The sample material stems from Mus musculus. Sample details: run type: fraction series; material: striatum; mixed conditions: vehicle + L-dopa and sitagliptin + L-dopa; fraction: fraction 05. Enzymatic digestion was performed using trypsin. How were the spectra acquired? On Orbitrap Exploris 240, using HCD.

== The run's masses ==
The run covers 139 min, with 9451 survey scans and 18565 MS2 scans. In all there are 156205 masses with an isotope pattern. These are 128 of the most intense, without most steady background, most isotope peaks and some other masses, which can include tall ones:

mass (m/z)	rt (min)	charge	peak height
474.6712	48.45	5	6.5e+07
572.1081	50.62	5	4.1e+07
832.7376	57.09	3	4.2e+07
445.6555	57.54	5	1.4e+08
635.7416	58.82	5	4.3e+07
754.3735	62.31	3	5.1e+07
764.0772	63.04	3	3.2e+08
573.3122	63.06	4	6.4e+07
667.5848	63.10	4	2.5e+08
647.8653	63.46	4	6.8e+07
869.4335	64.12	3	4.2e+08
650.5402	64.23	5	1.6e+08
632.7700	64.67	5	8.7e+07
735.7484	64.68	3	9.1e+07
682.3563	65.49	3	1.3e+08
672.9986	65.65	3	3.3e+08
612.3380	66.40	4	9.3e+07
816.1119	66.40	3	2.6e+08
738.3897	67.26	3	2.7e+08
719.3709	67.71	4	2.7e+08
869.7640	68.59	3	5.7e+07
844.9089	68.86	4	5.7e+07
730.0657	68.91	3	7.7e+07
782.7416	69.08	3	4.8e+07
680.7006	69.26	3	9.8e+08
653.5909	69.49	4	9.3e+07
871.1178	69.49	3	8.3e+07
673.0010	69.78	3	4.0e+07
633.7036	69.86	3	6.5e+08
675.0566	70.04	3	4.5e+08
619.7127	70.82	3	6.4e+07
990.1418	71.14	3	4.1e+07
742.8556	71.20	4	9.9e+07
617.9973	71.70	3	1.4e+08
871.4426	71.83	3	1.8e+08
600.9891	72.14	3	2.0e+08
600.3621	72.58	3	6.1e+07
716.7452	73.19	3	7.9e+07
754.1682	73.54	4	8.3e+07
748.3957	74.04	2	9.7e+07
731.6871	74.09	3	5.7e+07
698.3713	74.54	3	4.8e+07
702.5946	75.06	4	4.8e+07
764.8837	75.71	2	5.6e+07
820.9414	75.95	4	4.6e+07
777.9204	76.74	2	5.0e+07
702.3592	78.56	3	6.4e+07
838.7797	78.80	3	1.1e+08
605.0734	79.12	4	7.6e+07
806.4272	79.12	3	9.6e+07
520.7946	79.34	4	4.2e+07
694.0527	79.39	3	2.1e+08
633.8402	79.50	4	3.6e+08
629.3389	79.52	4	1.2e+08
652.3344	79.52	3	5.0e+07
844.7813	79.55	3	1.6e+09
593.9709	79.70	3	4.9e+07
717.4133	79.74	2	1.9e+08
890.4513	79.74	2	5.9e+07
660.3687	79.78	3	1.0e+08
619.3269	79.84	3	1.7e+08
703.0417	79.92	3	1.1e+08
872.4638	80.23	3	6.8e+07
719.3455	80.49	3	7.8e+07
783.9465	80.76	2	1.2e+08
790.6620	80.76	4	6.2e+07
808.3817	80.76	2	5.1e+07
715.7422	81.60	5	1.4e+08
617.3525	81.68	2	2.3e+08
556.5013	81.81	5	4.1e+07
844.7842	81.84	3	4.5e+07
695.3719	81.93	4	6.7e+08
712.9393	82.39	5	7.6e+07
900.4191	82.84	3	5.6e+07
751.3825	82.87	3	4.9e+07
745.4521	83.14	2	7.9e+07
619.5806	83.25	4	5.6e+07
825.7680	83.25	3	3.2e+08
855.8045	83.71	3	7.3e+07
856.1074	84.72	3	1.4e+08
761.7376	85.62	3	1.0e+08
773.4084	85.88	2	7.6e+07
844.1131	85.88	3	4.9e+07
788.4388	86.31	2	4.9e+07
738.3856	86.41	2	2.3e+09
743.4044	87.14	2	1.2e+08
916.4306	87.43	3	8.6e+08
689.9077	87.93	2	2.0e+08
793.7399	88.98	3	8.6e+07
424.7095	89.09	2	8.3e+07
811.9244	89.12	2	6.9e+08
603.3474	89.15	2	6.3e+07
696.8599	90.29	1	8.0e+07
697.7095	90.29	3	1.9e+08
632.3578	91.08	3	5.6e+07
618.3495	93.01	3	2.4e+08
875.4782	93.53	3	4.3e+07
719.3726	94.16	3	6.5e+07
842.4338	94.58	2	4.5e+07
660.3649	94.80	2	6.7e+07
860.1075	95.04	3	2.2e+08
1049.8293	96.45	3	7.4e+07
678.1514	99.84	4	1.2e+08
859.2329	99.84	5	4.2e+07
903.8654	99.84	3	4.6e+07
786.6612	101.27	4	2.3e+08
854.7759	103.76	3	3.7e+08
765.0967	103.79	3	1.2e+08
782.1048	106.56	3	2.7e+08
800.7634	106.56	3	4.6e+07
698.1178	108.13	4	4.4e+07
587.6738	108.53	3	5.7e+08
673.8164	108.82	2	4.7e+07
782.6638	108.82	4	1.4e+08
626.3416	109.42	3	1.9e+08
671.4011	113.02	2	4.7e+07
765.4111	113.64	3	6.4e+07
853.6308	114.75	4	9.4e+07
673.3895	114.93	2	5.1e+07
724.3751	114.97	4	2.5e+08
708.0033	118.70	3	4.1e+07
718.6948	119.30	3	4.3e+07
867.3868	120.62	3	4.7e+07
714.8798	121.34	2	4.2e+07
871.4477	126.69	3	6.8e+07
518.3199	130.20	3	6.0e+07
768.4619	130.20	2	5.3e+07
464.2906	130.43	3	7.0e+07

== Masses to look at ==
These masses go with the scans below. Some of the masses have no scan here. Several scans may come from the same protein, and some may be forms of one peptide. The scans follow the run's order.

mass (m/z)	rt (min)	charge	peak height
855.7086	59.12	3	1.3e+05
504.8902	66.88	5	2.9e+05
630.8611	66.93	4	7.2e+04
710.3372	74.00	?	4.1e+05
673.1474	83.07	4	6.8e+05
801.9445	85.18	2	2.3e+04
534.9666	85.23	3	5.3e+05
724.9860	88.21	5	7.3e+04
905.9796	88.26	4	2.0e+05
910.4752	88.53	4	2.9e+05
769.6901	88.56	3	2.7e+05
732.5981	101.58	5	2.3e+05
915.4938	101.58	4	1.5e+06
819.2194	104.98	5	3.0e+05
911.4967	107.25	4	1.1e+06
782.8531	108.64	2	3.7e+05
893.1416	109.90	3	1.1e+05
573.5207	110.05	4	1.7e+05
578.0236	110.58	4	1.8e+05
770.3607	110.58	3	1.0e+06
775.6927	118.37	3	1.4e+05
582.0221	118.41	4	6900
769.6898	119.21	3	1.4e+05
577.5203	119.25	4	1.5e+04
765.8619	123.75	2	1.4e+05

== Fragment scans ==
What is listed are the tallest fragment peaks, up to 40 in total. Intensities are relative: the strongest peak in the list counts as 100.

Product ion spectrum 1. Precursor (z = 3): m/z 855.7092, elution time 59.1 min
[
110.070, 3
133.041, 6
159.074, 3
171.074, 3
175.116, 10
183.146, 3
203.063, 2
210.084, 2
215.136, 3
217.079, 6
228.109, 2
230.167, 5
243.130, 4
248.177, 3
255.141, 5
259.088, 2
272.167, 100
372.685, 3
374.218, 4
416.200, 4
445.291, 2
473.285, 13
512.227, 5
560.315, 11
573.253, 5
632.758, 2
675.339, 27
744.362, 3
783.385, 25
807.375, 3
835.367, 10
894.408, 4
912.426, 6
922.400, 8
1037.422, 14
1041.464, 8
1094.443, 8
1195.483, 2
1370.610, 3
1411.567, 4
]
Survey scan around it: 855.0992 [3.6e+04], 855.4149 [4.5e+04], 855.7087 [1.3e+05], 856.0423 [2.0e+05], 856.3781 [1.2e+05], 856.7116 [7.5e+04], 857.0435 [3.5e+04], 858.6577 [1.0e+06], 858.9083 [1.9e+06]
Peak labels: 175.116 = y1, 272.167 = y2, 573.253 = y5, 783.385 = y7, 912.426 = y8, 1041.464 = y9, 1370.610 = y12, 374.218 = b2, 473.285 = b3, 560.315 = b4, 675.339 = b5, 835.367 = b6, 922.400 = b7, 1037.422 = b8, 1094.443 = b9, 1195.483 = b10, 1411.567 = b12, 255.141 = y2-17, 894.408 = y8-18, 512.227 = y9-18^2, 445.291 = a3, 807.375 = a6, 159.074 = int(GT), 203.063 = int(SD), 215.136 = int(EL-28), 217.079 = int(SE), 243.130 = int(EL), 259.088 = int(EE), 133.041 = imm C(cam), 230.167 = intact tag
Best candidate: [+229.1629]-GSVSDC[+57.0215]SDGTSELEEPLGEDPR (confidence 99%)
Source protein: ETS domain-containing transcription factor ERF (Erf, P70459)

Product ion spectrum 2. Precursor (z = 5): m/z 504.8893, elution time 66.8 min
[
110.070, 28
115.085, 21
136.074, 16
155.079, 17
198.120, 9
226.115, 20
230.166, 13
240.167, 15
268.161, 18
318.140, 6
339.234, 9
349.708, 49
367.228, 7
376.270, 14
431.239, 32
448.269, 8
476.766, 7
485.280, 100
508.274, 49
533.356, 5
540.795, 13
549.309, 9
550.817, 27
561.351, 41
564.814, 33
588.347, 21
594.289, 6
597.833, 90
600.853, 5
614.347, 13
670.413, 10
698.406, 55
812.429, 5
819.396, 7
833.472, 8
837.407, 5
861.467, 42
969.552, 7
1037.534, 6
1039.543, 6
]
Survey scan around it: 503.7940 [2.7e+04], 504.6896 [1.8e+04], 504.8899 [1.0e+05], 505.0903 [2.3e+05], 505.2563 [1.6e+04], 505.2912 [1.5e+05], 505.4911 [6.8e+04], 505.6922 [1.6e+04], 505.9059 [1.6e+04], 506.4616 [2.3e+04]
Peak labels: 376.270 = y1, 588.347 = y3, 969.552 = y6, 485.280 = y6^2, 549.309 = y7^2, 597.833 = y8^2, 448.269 = b2, 561.351 = b3, 698.406 = b4, 349.708 = b4^2, 861.467 = b5, 431.239 = b5^2, 508.274 = b7^2, 564.814 = b8^2, 614.347 = b9^2, 476.766 = y6-17^2, 540.795 = y7-17^2, 533.356 = a3, 670.413 = a4, 833.472 = a5, 155.079 = int(PG), 198.120 = int(PQ-28), 226.115 = int(PQ), 268.161 = int(PGL), 318.140 = int(YPG), 367.228 = int(PGLV), 594.289 = int(PQRPD), 110.070 = imm H, 136.074 = imm Y, 230.166 = intact tag
Best candidate: [+229.1629]-AFLHYPGLVVPQPQRPDK[+229.1629] (confidence 99%)
Source protein: ETS domain-containing transcription factor ERF (Erf, P70459)

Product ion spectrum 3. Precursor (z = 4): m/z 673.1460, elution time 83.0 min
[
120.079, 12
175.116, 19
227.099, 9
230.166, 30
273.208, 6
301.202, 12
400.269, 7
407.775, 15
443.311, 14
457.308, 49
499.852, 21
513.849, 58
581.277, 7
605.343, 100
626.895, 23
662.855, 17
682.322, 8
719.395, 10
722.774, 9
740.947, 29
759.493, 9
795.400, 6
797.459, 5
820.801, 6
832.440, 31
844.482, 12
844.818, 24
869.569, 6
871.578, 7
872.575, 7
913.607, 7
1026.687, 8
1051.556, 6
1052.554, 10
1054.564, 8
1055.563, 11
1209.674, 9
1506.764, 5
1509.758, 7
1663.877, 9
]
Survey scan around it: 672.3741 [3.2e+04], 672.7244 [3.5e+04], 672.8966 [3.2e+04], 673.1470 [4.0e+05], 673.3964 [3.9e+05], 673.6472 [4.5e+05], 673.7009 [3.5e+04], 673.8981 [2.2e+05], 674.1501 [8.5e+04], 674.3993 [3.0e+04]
Peak labels: 175.116 = y1, 581.277 = y5, 682.322 = y6, 795.400 = y7, 1209.674 = y9, 605.343 = y9^2, 662.855 = y10^2, 719.395 = y11^2, 1663.877 = y13, 832.440 = y13^2, 301.202 = b1, 400.269 = b2, 407.775 = b4^2, 913.607 = b5, 457.308 = b5^2, 1026.687 = b6, 513.849 = b6^2, 626.895 = b8^2, 740.947 = b10^2, 722.774 = b15^3, 273.208 = a1, 227.099 = int(PE), 120.079 = imm F, 230.166 = intact tag
Best candidate: [+229.1629]-AVGK[+229.1629]VIPELN[+0.9840]GK[+229.1629]LTGMAFR (confidence 99%)
Source protein: Glyceraldehyde-3-phosphate dehydrogenase (Gapdh, P16858)

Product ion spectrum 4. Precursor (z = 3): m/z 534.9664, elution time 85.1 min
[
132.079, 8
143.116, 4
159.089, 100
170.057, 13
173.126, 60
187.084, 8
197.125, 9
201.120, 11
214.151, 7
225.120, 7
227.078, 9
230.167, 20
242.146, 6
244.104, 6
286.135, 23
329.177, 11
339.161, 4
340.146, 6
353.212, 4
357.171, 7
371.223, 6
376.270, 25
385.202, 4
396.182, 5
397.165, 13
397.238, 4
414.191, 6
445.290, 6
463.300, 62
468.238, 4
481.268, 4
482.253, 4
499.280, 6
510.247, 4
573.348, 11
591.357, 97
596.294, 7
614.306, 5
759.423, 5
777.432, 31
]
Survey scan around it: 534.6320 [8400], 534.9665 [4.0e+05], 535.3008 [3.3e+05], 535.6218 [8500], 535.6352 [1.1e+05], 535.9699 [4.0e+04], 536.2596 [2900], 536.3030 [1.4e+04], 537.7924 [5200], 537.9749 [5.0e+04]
Peak labels: 376.270 = y1, 463.300 = y2, 591.357 = y4, 777.432 = y5, 201.120 = b2, 329.177 = b3, 614.306 = b6, 445.290 = y2-18, 573.348 = y4-18, 759.423 = y5-18, 596.294 = b6-18, 173.126 = a2, 214.151 = int(IQ-28), 242.146 = int(IQ), 244.104 = int(WG), 286.135 = int(LDG), 357.171 = int(QLD), 385.202 = int(DGLV), 414.191 = int(QLDG), 159.089 = imm W, 230.167 = intact tag
Best candidate: SIQLDGLVWGASK[+229.1629] (confidence 98%)
Source protein: Isoform 3 of Elongation factor 1-delta (Eef1d, P57776-3) (or a close relative)

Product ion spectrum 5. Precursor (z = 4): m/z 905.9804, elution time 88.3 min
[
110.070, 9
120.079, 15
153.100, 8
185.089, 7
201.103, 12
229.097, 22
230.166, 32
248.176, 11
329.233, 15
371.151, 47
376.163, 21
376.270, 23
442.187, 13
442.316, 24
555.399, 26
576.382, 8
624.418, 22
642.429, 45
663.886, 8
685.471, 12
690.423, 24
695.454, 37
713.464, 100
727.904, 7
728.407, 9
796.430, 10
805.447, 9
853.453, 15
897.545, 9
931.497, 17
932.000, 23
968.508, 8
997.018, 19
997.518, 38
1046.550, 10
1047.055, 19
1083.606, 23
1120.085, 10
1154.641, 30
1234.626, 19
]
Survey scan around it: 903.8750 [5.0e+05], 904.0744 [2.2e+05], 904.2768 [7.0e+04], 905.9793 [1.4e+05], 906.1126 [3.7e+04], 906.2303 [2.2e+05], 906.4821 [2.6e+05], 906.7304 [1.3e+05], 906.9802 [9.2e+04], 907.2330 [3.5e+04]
Peak labels: 376.270 = y1, 576.382 = y3, 690.423 = y4, 805.447 = y5, 968.508 = y6, 727.904 = y8^2, 796.430 = y9^2, 853.453 = y10^2, 931.497 = y12^2, 997.018 = y13^2, 1046.550 = y14^2, 1120.085 = y15^2, 329.233 = b1, 442.316 = b2, 555.399 = b3, 642.429 = b4, 713.464 = b5, 897.545 = b7, 1083.606 = b9, 1154.641 = b10, 624.418 = b4-18, 695.454 = b5-18, 685.471 = a5, 185.089 = int(PS), 201.103 = int(PM-28), 229.097 = int(PM), 371.151 = int(PSAD), 376.163 = int(PMF), 442.187 = int(PSADA), 110.070 = imm H, 120.079 = imm F, 230.166 = intact tag, 728.407 = y8^2 iso1, 932.000 = y12^2 iso1, 997.518 = y13^2 iso1, 1047.055 = y14^2 iso1
Best candidate: [+229.1629]-VIISAPSADAPMFVMGVNHEK[+229.1629]YDNSLK[+229.1629] (confidence 99%)
Source protein: Glyceraldehyde-3-phosphate dehydrogenase (Gapdh, P16858)

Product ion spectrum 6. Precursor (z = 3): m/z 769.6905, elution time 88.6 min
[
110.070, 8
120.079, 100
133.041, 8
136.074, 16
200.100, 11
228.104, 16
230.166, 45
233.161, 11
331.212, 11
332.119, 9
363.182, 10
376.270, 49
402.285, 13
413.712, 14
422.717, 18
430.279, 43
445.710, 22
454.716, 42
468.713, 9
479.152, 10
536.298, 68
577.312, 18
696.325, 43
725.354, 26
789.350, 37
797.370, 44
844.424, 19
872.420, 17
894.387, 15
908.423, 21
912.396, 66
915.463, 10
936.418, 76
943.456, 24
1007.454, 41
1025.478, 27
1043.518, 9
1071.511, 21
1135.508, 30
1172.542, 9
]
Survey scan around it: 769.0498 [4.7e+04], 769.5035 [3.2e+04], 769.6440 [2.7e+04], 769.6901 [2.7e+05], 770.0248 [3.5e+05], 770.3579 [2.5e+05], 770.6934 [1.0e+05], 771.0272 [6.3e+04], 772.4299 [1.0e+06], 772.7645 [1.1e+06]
Peak labels: 376.270 = y1, 536.298 = y2, 696.325 = y3, 797.370 = y4, 912.396 = y5, 1025.478 = y6, 1172.542 = y7, 331.212 = b1, 430.279 = b2, 577.312 = b3, 789.350 = b5, 936.418 = b6, 1007.454 = b7, 1135.508 = b8, 894.387 = y5-18, 725.354 = b5-64, 872.420 = b6-64, 943.456 = b7-64, 1071.511 = b8-64, 402.285 = a2, 908.423 = a6, 200.100 = int(AQ), 120.079 = imm F, 133.041 = imm C(cam), 230.166 = intact tag
Best candidate: [+229.1629]-TVM[+15.9949]D[-18.0106]DFAQFLDTC[+57.0215]C[+57.0215]K[+229.1629] (confidence 45%); or [+229.1629]-TVM[+15.9949]DD[-18.0106]FAQFLDTC[+57.0215]C[+57.0215]K[+229.1629] (confidence 45%)
The site of the modification is ambiguous.
Source protein: Albumin (Alb, P07724)

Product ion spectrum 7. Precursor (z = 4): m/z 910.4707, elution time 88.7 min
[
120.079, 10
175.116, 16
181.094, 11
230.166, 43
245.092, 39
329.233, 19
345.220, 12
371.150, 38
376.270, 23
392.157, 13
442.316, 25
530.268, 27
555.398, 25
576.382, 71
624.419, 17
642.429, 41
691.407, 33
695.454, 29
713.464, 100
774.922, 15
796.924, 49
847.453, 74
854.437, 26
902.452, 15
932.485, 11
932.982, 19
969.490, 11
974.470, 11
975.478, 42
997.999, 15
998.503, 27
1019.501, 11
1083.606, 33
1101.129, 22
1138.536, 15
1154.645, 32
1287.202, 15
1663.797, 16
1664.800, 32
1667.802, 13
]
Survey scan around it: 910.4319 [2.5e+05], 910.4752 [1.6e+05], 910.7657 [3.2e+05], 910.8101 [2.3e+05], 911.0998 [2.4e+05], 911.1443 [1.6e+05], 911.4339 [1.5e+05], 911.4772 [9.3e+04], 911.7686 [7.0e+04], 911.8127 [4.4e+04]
Relative to scan 5, the neutral mass is about 17.96 Da heavier. Shared peaks include that scan's b2, b3, b4, b5, b9, b10, y1 and y3.
Peak labels: 376.270 = y1, 576.382 = y3, 691.407 = y4, 969.490 = y6, 796.924 = y9^2, 854.437 = y10^2, 932.485 = y12^2, 997.999 = y13^2, 329.233 = b1, 442.316 = b2, 555.398 = b3, 642.429 = b4, 713.464 = b5, 1083.606 = b9, 1154.645 = b10, 624.419 = b4-18, 695.454 = b5-18, 245.092 = int(PM[+15.9949]), 371.150 = int(PSAD), 392.157 = int(PM[+15.9949]F), 120.079 = imm F, 230.166 = intact tag, 932.982 = y12^2 iso1, 998.503 = y13^2 iso1
Best candidate: [+229.1629]-VIISAPSADAPM[+15.9949]FVMGVN[+0.9840]HEK[+229.1629]YDN[+0.9840]SLK[+229.1629] (confidence 90%); or [+229.1629]-VIISAPSADAPMFVM[+15.9949]GVN[+0.9840]HEK[+229.1629]YDN[+0.9840]SLK[+229.1629] (confidence 5%)
The site of the modification is ambiguous.
Source protein: Glyceraldehyde-3-phosphate dehydrogenase (Gapdh, P16858)

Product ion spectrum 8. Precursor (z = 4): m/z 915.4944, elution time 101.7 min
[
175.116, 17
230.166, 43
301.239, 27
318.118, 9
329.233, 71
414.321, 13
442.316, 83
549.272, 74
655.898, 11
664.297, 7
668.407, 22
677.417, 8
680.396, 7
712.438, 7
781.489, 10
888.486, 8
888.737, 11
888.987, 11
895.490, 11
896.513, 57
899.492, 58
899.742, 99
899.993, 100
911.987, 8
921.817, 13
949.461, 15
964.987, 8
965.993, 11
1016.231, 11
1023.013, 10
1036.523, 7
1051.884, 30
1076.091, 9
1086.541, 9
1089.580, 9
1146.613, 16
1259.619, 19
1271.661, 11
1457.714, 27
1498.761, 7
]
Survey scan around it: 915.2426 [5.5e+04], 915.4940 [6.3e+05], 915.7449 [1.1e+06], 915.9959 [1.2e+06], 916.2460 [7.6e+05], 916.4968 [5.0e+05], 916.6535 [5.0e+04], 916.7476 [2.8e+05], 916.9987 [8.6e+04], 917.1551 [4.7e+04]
Peak labels: 175.116 = y1, 549.272 = y4, 664.297 = y5, 949.461 = y8, 1259.619 = y11, 1457.714 = y13, 965.993 = y17^2, 921.817 = y23^3, 329.233 = b1, 442.316 = b2, 668.407 = b4, 781.489 = b5, 896.513 = b6, 655.898 = b8^2, 712.438 = b9^2, 318.118 = y2-17, 301.239 = a1, 414.321 = a2, 899.492 = p-64^4, 230.166 = intact tag, 899.742 = p-64^4 iso1, 899.993 = p-64^4 iso2
Best candidate: [+229.1629]-VIPELN[+0.9840]GK[+229.1629]LTGM[+15.9949]AFRVPTPNVSVVDLTC[+57.0215]R (confidence 98%)
Source protein: Glyceraldehyde-3-phosphate dehydrogenase (Gapdh, P16858)

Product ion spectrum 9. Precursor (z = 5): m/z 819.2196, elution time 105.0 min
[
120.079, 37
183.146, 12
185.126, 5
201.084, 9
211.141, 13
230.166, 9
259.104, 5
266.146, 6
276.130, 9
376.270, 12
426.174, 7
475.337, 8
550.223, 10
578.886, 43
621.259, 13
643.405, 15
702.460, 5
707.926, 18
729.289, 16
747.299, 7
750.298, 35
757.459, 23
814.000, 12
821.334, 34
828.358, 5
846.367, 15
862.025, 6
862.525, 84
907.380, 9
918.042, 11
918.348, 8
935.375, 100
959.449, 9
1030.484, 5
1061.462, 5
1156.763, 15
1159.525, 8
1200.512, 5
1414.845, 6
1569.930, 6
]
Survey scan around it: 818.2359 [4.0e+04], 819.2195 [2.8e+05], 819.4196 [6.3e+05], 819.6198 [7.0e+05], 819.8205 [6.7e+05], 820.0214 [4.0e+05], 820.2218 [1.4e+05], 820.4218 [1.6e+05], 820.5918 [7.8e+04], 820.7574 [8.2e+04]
Peak labels: 376.270 = y1, 475.337 = y2, 702.460 = y4, 1156.763 = y6, 578.886 = y6^2, 643.405 = y7^2, 1414.845 = y8, 707.926 = y8^2, 757.459 = y9^2, 814.000 = y10^2, 862.525 = y11^2, 550.223 = b2, 621.259 = b3, 750.298 = b4, 821.334 = b5, 935.375 = b6, 1200.512 = b9, 918.042 = y12-17^2, 918.348 = b6-17, 907.380 = a6, 183.146 = int(PL-28), 185.126 = int(LA), 201.084 = int(AE), 211.141 = int(PL), 266.146 = int(PPA), 276.130 = int(FQ), 426.174 = int(PPAC[+57.0215]), 120.079 = imm F, 230.166 = intact tag
Best candidate: [+229.1629]-C[+57.0215]C[+57.0215]AEANPPAC[+57.0215]YGTVLAEFQPLVEEPK[+229.1629]NLVK[+229.1629] (confidence 99%)
Source protein: Albumin (Alb, P07724)

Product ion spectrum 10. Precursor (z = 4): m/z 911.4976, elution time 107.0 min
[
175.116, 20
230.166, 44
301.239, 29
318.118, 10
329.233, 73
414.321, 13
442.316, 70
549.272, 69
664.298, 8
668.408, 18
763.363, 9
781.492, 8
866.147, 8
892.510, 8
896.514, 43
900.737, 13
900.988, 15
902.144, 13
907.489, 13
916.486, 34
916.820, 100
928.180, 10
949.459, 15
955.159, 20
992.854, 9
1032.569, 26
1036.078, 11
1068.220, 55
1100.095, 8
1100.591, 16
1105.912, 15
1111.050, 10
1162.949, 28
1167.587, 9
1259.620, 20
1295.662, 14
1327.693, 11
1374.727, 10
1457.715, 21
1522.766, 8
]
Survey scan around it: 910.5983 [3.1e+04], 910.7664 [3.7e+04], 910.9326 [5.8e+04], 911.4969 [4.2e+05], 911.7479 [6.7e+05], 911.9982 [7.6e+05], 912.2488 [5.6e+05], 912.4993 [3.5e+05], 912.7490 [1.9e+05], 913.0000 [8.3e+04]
Relative to scan 8, this peptide measures about 15.99 Da lighter. The peaks in common include scan 8's b5, b6, y1, y4, y5, y8, y11 and y13. Shifted by that mass, divided by the ion's charge: that scan's y23^3 to 916.486.
Peak labels: 175.116 = y1, 549.272 = y4, 664.298 = y5, 763.363 = y6, 949.459 = y8, 1259.620 = y11, 1457.715 = y13, 916.486 = y23^3, 329.233 = b1, 442.316 = b2, 668.408 = b4, 781.492 = b5, 896.514 = b6, 892.510 = b13^2, 318.118 = y2-17, 301.239 = a1, 414.321 = a2, 230.166 = intact tag, 916.820 = y23^3 iso1
Best candidate: [+229.1629]-VIPELN[+0.9840]GK[+229.1629]LTGMAFRVPTPNVSVVDLTC[+57.0215]R (confidence 80%)
Source protein: Glyceraldehyde-3-phosphate dehydrogenase (Gapdh, P16858), if the peptide is right

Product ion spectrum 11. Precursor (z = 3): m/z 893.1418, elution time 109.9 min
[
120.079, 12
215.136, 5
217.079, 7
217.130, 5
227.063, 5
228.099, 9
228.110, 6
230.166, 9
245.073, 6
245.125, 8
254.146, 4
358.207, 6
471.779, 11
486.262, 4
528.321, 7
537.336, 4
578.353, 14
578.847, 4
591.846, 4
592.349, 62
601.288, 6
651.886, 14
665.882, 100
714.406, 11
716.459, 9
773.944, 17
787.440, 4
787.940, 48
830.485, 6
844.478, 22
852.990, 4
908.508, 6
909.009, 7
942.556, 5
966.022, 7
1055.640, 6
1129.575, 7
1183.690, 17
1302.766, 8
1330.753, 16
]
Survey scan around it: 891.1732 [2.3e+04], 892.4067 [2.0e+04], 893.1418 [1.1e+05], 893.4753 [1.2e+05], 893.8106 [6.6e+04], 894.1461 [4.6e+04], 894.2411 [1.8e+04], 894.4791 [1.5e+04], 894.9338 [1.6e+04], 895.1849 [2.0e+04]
Peak labels: 1183.690 = y8, 592.349 = y8^2, 1330.753 = y9, 665.882 = y9^2, 714.406 = y10^2, 230.166 = y2-18^2
Best candidate: [+229.1629]-ATAPQTQHVSPM[+15.9949]RQVEPPTK[+229.1629] (confidence 35%); or [+229.1629]-K[+229.1629]NMDLLESFVSTFSFQGLR (confidence 10%)
The fragments do not clearly separate these candidates.
Source protein: Isoform 3 of Elongation factor 1-delta (Eef1d, P57776-3) (or a close relative), if the peptide is right

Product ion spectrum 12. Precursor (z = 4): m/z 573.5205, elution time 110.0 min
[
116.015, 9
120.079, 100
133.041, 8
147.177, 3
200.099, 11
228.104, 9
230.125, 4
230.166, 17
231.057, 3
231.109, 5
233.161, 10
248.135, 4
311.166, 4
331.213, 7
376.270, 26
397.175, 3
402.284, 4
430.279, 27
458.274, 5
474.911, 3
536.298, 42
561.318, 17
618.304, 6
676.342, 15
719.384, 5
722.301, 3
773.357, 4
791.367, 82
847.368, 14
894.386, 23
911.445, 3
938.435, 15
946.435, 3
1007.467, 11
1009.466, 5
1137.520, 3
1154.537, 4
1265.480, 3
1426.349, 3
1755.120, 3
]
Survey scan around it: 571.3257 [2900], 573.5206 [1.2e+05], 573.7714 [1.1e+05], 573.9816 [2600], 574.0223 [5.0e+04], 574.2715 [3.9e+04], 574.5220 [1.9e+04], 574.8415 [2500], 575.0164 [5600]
Peak labels: 376.270 = y1, 536.298 = y2, 894.386 = y5, 1007.467 = y6, 1154.537 = y7, 331.213 = b1, 430.279 = b2, 561.318 = b3, 676.342 = b4, 791.367 = b5, 938.435 = b6, 1009.466 = b7, 1137.520 = b8, 773.357 = b5-18, 402.284 = a2, 200.099 = int(AQ), 231.057 = int(DD), 120.079 = imm F, 133.041 = imm C(cam), 230.166 = intact tag
Best candidate: [+229.1629]-TVMDDFAQFLDT[-18.0106]C[+57.0215]C[+57.0215]K[+229.1629] (confidence 55%); or [+229.1629]-TVMDDFAQFLD[-18.0106]TC[+57.0215]C[+57.0215]K[+229.1629] (confidence 35%)
The site of the modification is ambiguous.
Source protein: Albumin (Alb, P07724)

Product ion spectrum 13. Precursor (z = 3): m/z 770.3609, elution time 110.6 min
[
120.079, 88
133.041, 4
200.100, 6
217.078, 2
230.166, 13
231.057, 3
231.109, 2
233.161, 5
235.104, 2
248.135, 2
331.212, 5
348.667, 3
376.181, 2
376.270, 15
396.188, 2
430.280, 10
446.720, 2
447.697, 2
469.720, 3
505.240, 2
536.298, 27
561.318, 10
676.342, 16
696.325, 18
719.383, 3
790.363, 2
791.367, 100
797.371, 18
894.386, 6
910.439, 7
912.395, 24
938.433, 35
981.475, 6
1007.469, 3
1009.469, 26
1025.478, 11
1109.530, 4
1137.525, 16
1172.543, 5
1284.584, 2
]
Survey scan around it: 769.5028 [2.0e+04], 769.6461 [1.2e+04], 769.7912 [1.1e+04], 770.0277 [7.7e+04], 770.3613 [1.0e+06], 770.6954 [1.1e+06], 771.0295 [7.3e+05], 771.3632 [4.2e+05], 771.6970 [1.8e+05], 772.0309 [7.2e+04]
Peak labels: 376.270 = y1, 536.298 = y2, 696.325 = y3, 348.667 = y3^2, 797.371 = y4, 912.395 = y5, 1025.478 = y6, 1172.543 = y7, 331.212 = b1, 430.280 = b2, 561.318 = b3, 676.342 = b4, 791.367 = b5, 938.433 = b6, 1009.469 = b7, 1137.525 = b8, 1284.584 = b9, 894.386 = y5-18, 447.697 = y5-18^2, 1007.469 = y6-18, 910.439 = a6, 981.475 = a7, 1109.530 = a8, 200.100 = int(AQ), 217.078 = int(DT), 231.057 = int(DD), 376.181 = int(FLD), 120.079 = imm F, 133.041 = imm C(cam), 230.166 = intact tag
Best candidate: [+229.1629]-TVMDDFAQFLDTC[+57.0215]C[+57.0215]K[+229.1629] (confidence 99%)
Source protein: Albumin (Alb, P07724)

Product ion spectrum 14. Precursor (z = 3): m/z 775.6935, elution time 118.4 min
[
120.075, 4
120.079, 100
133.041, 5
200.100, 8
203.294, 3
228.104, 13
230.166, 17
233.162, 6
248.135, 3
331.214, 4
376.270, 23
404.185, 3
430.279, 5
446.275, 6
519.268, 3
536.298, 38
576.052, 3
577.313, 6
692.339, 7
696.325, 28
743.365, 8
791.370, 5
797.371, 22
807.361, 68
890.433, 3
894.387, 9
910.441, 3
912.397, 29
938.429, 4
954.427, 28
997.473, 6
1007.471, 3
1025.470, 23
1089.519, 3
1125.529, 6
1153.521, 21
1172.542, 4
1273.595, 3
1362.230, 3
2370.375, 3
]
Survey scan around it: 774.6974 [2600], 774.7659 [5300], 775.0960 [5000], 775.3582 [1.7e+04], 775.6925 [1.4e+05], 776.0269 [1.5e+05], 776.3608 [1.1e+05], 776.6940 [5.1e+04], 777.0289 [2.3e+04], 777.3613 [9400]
Compared with scan 13, the neutral mass is about 16.00 Da heavier. Recurring here: scan 13's b1, b2, y1, y2, y3, y4, y5 and y7. Moved by the same mass: that scan's b3 to 577.313, b4 to 692.339, b5 to 807.361, b6 to 954.427, b7 to 1025.470.
Peak labels: 376.270 = y1, 536.298 = y2, 696.325 = y3, 797.371 = y4, 912.397 = y5, 1172.542 = y7, 331.214 = b1, 430.279 = b2, 577.313 = b3, 692.339 = b4, 807.361 = b5, 954.427 = b6, 1025.470 = b7, 1153.521 = b8, 519.268 = y2-17, 894.387 = y5-18, 743.365 = b5-64, 890.433 = b6-64, 1089.519 = b8-64, 997.473 = a7, 1125.529 = a8, 200.100 = int(AQ), 120.079 = imm F, 133.041 = imm C(cam), 230.166 = intact tag
Best candidate: [+229.1629]-TVM[+15.9949]DDFAQFLDTC[+57.0215]C[+57.0215]K[+229.1629] (confidence 99%)
Source protein: Albumin (Alb, P07724)

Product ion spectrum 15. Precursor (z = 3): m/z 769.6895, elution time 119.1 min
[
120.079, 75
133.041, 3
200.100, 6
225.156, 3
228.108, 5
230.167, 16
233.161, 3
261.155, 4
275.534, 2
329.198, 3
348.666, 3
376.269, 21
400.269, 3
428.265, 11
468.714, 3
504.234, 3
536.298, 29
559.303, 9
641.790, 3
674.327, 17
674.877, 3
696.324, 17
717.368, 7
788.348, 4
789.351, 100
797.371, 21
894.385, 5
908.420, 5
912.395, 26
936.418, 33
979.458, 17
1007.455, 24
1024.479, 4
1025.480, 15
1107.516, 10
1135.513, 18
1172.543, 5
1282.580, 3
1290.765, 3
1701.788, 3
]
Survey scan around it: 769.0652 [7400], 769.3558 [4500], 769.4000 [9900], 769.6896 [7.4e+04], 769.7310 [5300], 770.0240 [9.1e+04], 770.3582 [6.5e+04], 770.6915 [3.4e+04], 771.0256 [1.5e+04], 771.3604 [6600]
Against scan 14, the neutral mass is about 18.01 Da lighter. Recurring here: that scan's y1, y2, y3, y4, y5 and y7. Moved by the same mass: that scan's b3 to 559.303, b4 to 674.327, b5 to 789.351, b6 to 936.418, b7 to 1007.455.
Peak labels: 376.269 = y1, 536.298 = y2, 696.324 = y3, 348.666 = y3^2, 797.371 = y4, 912.395 = y5, 1025.480 = y6, 1172.543 = y7, 559.303 = b3, 674.327 = b4, 789.351 = b5, 936.418 = b6, 1007.455 = b7, 1135.513 = b8, 1282.580 = b9, 894.385 = y5-18, 504.234 = y6-18^2, 908.420 = a6, 979.458 = a7, 1107.516 = a8, 200.100 = int(AQ), 233.161 = int(FL-28), 261.155 = int(FL), 120.079 = imm F, 133.041 = imm C(cam), 230.167 = intact tag
Best candidate: [+229.1629]-T[-18.0106]VM[+15.9949]DDFAQFLDTC[+57.0215]C[+57.0215]K[+229.1629] (confidence 85%)
Source protein: Albumin (Alb, P07724)

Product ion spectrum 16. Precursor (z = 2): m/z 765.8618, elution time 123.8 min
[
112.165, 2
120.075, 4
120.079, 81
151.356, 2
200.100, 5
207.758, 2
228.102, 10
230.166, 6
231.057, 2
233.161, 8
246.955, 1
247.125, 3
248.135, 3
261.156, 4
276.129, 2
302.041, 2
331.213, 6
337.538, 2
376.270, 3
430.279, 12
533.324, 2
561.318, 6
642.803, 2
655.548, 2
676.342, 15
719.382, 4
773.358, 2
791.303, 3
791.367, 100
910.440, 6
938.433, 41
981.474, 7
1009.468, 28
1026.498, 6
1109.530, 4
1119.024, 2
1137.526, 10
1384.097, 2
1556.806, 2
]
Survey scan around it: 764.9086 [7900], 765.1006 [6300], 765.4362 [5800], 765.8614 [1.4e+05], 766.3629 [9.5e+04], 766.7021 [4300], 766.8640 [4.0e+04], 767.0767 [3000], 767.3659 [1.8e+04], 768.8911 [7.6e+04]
Compared with scan 13, the neutral mass is about 778.35 Da lighter. The peaks in common include that scan's b1, b2, b3, b4, b5, b6, b7 and b8. Moved by the same mass: that scan's y6 to 247.125 (y2 here).
Peak labels: 247.125 = y2, 331.213 = b1, 430.279 = b2, 561.318 = b3, 676.342 = b4, 791.367 = b5, 938.433 = b6, 1009.468 = b7, 1137.526 = b8, 773.358 = b5-18, 533.324 = a3, 910.440 = a6, 981.474 = a7, 1109.530 = a8, 200.100 = int(AQ), 231.057 = int(DD), 233.161 = int(FL-28), 248.135 = int(QF-28), 261.156 = int(FL), 276.129 = int(QF), 120.079 = imm F, 230.166 = intact tag
Best candidate: [+229.1629]-TVMDDFAQFLD (confidence 99%)
Source protein: Albumin (Alb, P07724)

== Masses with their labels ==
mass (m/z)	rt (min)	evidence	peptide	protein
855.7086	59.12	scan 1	[+229.1629]-GSVSDC[+57.0215]SDGTSELEEPLGEDPR	Erf
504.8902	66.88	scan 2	[+229.1629]-AFLHYPGLVVPQPQRPDK[+229.1629]	Erf
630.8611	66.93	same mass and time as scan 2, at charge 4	[+229.1629]-AFLHYPGLVVPQPQRPDK[+229.1629]	Erf
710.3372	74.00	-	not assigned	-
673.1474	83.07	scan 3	[+229.1629]-AVGK[+229.1629]VIPELN[+0.9840]GK[+229.1629]LTGMAFR	Gapdh
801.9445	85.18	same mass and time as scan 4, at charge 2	SIQLDGLVWGASK[+229.1629]	Eef1d (or a close relative)
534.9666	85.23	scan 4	SIQLDGLVWGASK[+229.1629]	Eef1d (or a close relative)
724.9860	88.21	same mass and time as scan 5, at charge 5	[+229.1629]-VIISAPSADAPMFVMGVNHEK[+229.1629]YDNSLK[+229.1629]	Gapdh
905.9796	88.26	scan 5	[+229.1629]-VIISAPSADAPMFVMGVNHEK[+229.1629]YDNSLK[+229.1629]	Gapdh
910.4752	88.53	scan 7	[+229.1629]-VIISAPSADAPM[+15.9949]FVMGVN[+0.9840]HEK[+229.1629]YDN[+0.9840]SLK[+229.1629] (site uncertain)	Gapdh
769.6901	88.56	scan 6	[+229.1629]-TVM[+15.9949]D[-18.0106]DFAQFLDTC[+57.0215]C[+57.0215]K[+229.1629] (site uncertain)	Alb
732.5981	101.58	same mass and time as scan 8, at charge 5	[+229.1629]-VIPELN[+0.9840]GK[+229.1629]LTGM[+15.9949]AFRVPTPNVSVVDLTC[+57.0215]R	Gapdh
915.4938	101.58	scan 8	[+229.1629]-VIPELN[+0.9840]GK[+229.1629]LTGM[+15.9949]AFRVPTPNVSVVDLTC[+57.0215]R	Gapdh
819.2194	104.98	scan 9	[+229.1629]-C[+57.0215]C[+57.0215]AEANPPAC[+57.0215]YGTVLAEFQPLVEEPK[+229.1629]NLVK[+229.1629]	Alb
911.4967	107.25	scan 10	[+229.1629]-VIPELN[+0.9840]GK[+229.1629]LTGMAFRVPTPNVSVVDLTC[+57.0215]R (uncertain)	Gapdh, if the peptide is right
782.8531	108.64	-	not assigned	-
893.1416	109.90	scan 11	[+229.1629]-ATAPQTQHVSPM[+15.9949]RQVEPPTK[+229.1629] (only a guess)	Eef1d (or a close relative), if the peptide is right
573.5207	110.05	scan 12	[+229.1629]-TVMDDFAQFLDT[-18.0106]C[+57.0215]C[+57.0215]K[+229.1629] (site uncertain)	Alb
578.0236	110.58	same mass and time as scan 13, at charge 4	[+229.1629]-TVMDDFAQFLDTC[+57.0215]C[+57.0215]K[+229.1629]	Alb
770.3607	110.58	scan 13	[+229.1629]-TVMDDFAQFLDTC[+57.0215]C[+57.0215]K[+229.1629]	Alb
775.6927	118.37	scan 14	[+229.1629]-TVM[+15.9949]DDFAQFLDTC[+57.0215]C[+57.0215]K[+229.1629]	Alb
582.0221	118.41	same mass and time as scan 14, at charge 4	[+229.1629]-TVM[+15.9949]DDFAQFLDTC[+57.0215]C[+57.0215]K[+229.1629]	Alb
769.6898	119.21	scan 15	[+229.1629]-T[-18.0106]VM[+15.9949]DDFAQFLDTC[+57.0215]C[+57.0215]K[+229.1629]	Alb
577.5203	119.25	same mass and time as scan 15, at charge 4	[+229.1629]-T[-18.0106]VM[+15.9949]DDFAQFLDTC[+57.0215]C[+57.0215]K[+229.1629]	Alb
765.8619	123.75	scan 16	[+229.1629]-TVMDDFAQFLD	Alb

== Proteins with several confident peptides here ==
- Scans 1 and 2: 2 peptides of ETS domain-containing transcription factor ERF (Erf, P70459). These scans cover residues 184-205 and 330-347 of its 551 residues.
- Scans 3, 5, 7 and 8: 3 peptides of Glyceraldehyde-3-phosphate dehydrogenase (Gapdh, P16858). These scans cover residues 117-143 and 214-246 of its 333 residues. Scan 10 may belong here too.
- Scans 6, 9, 12, 13, 14, 15 and 16: 3 peptides of Albumin (Alb, P07724). These scans cover residues 384-413 and 570-584 of its 608 residues.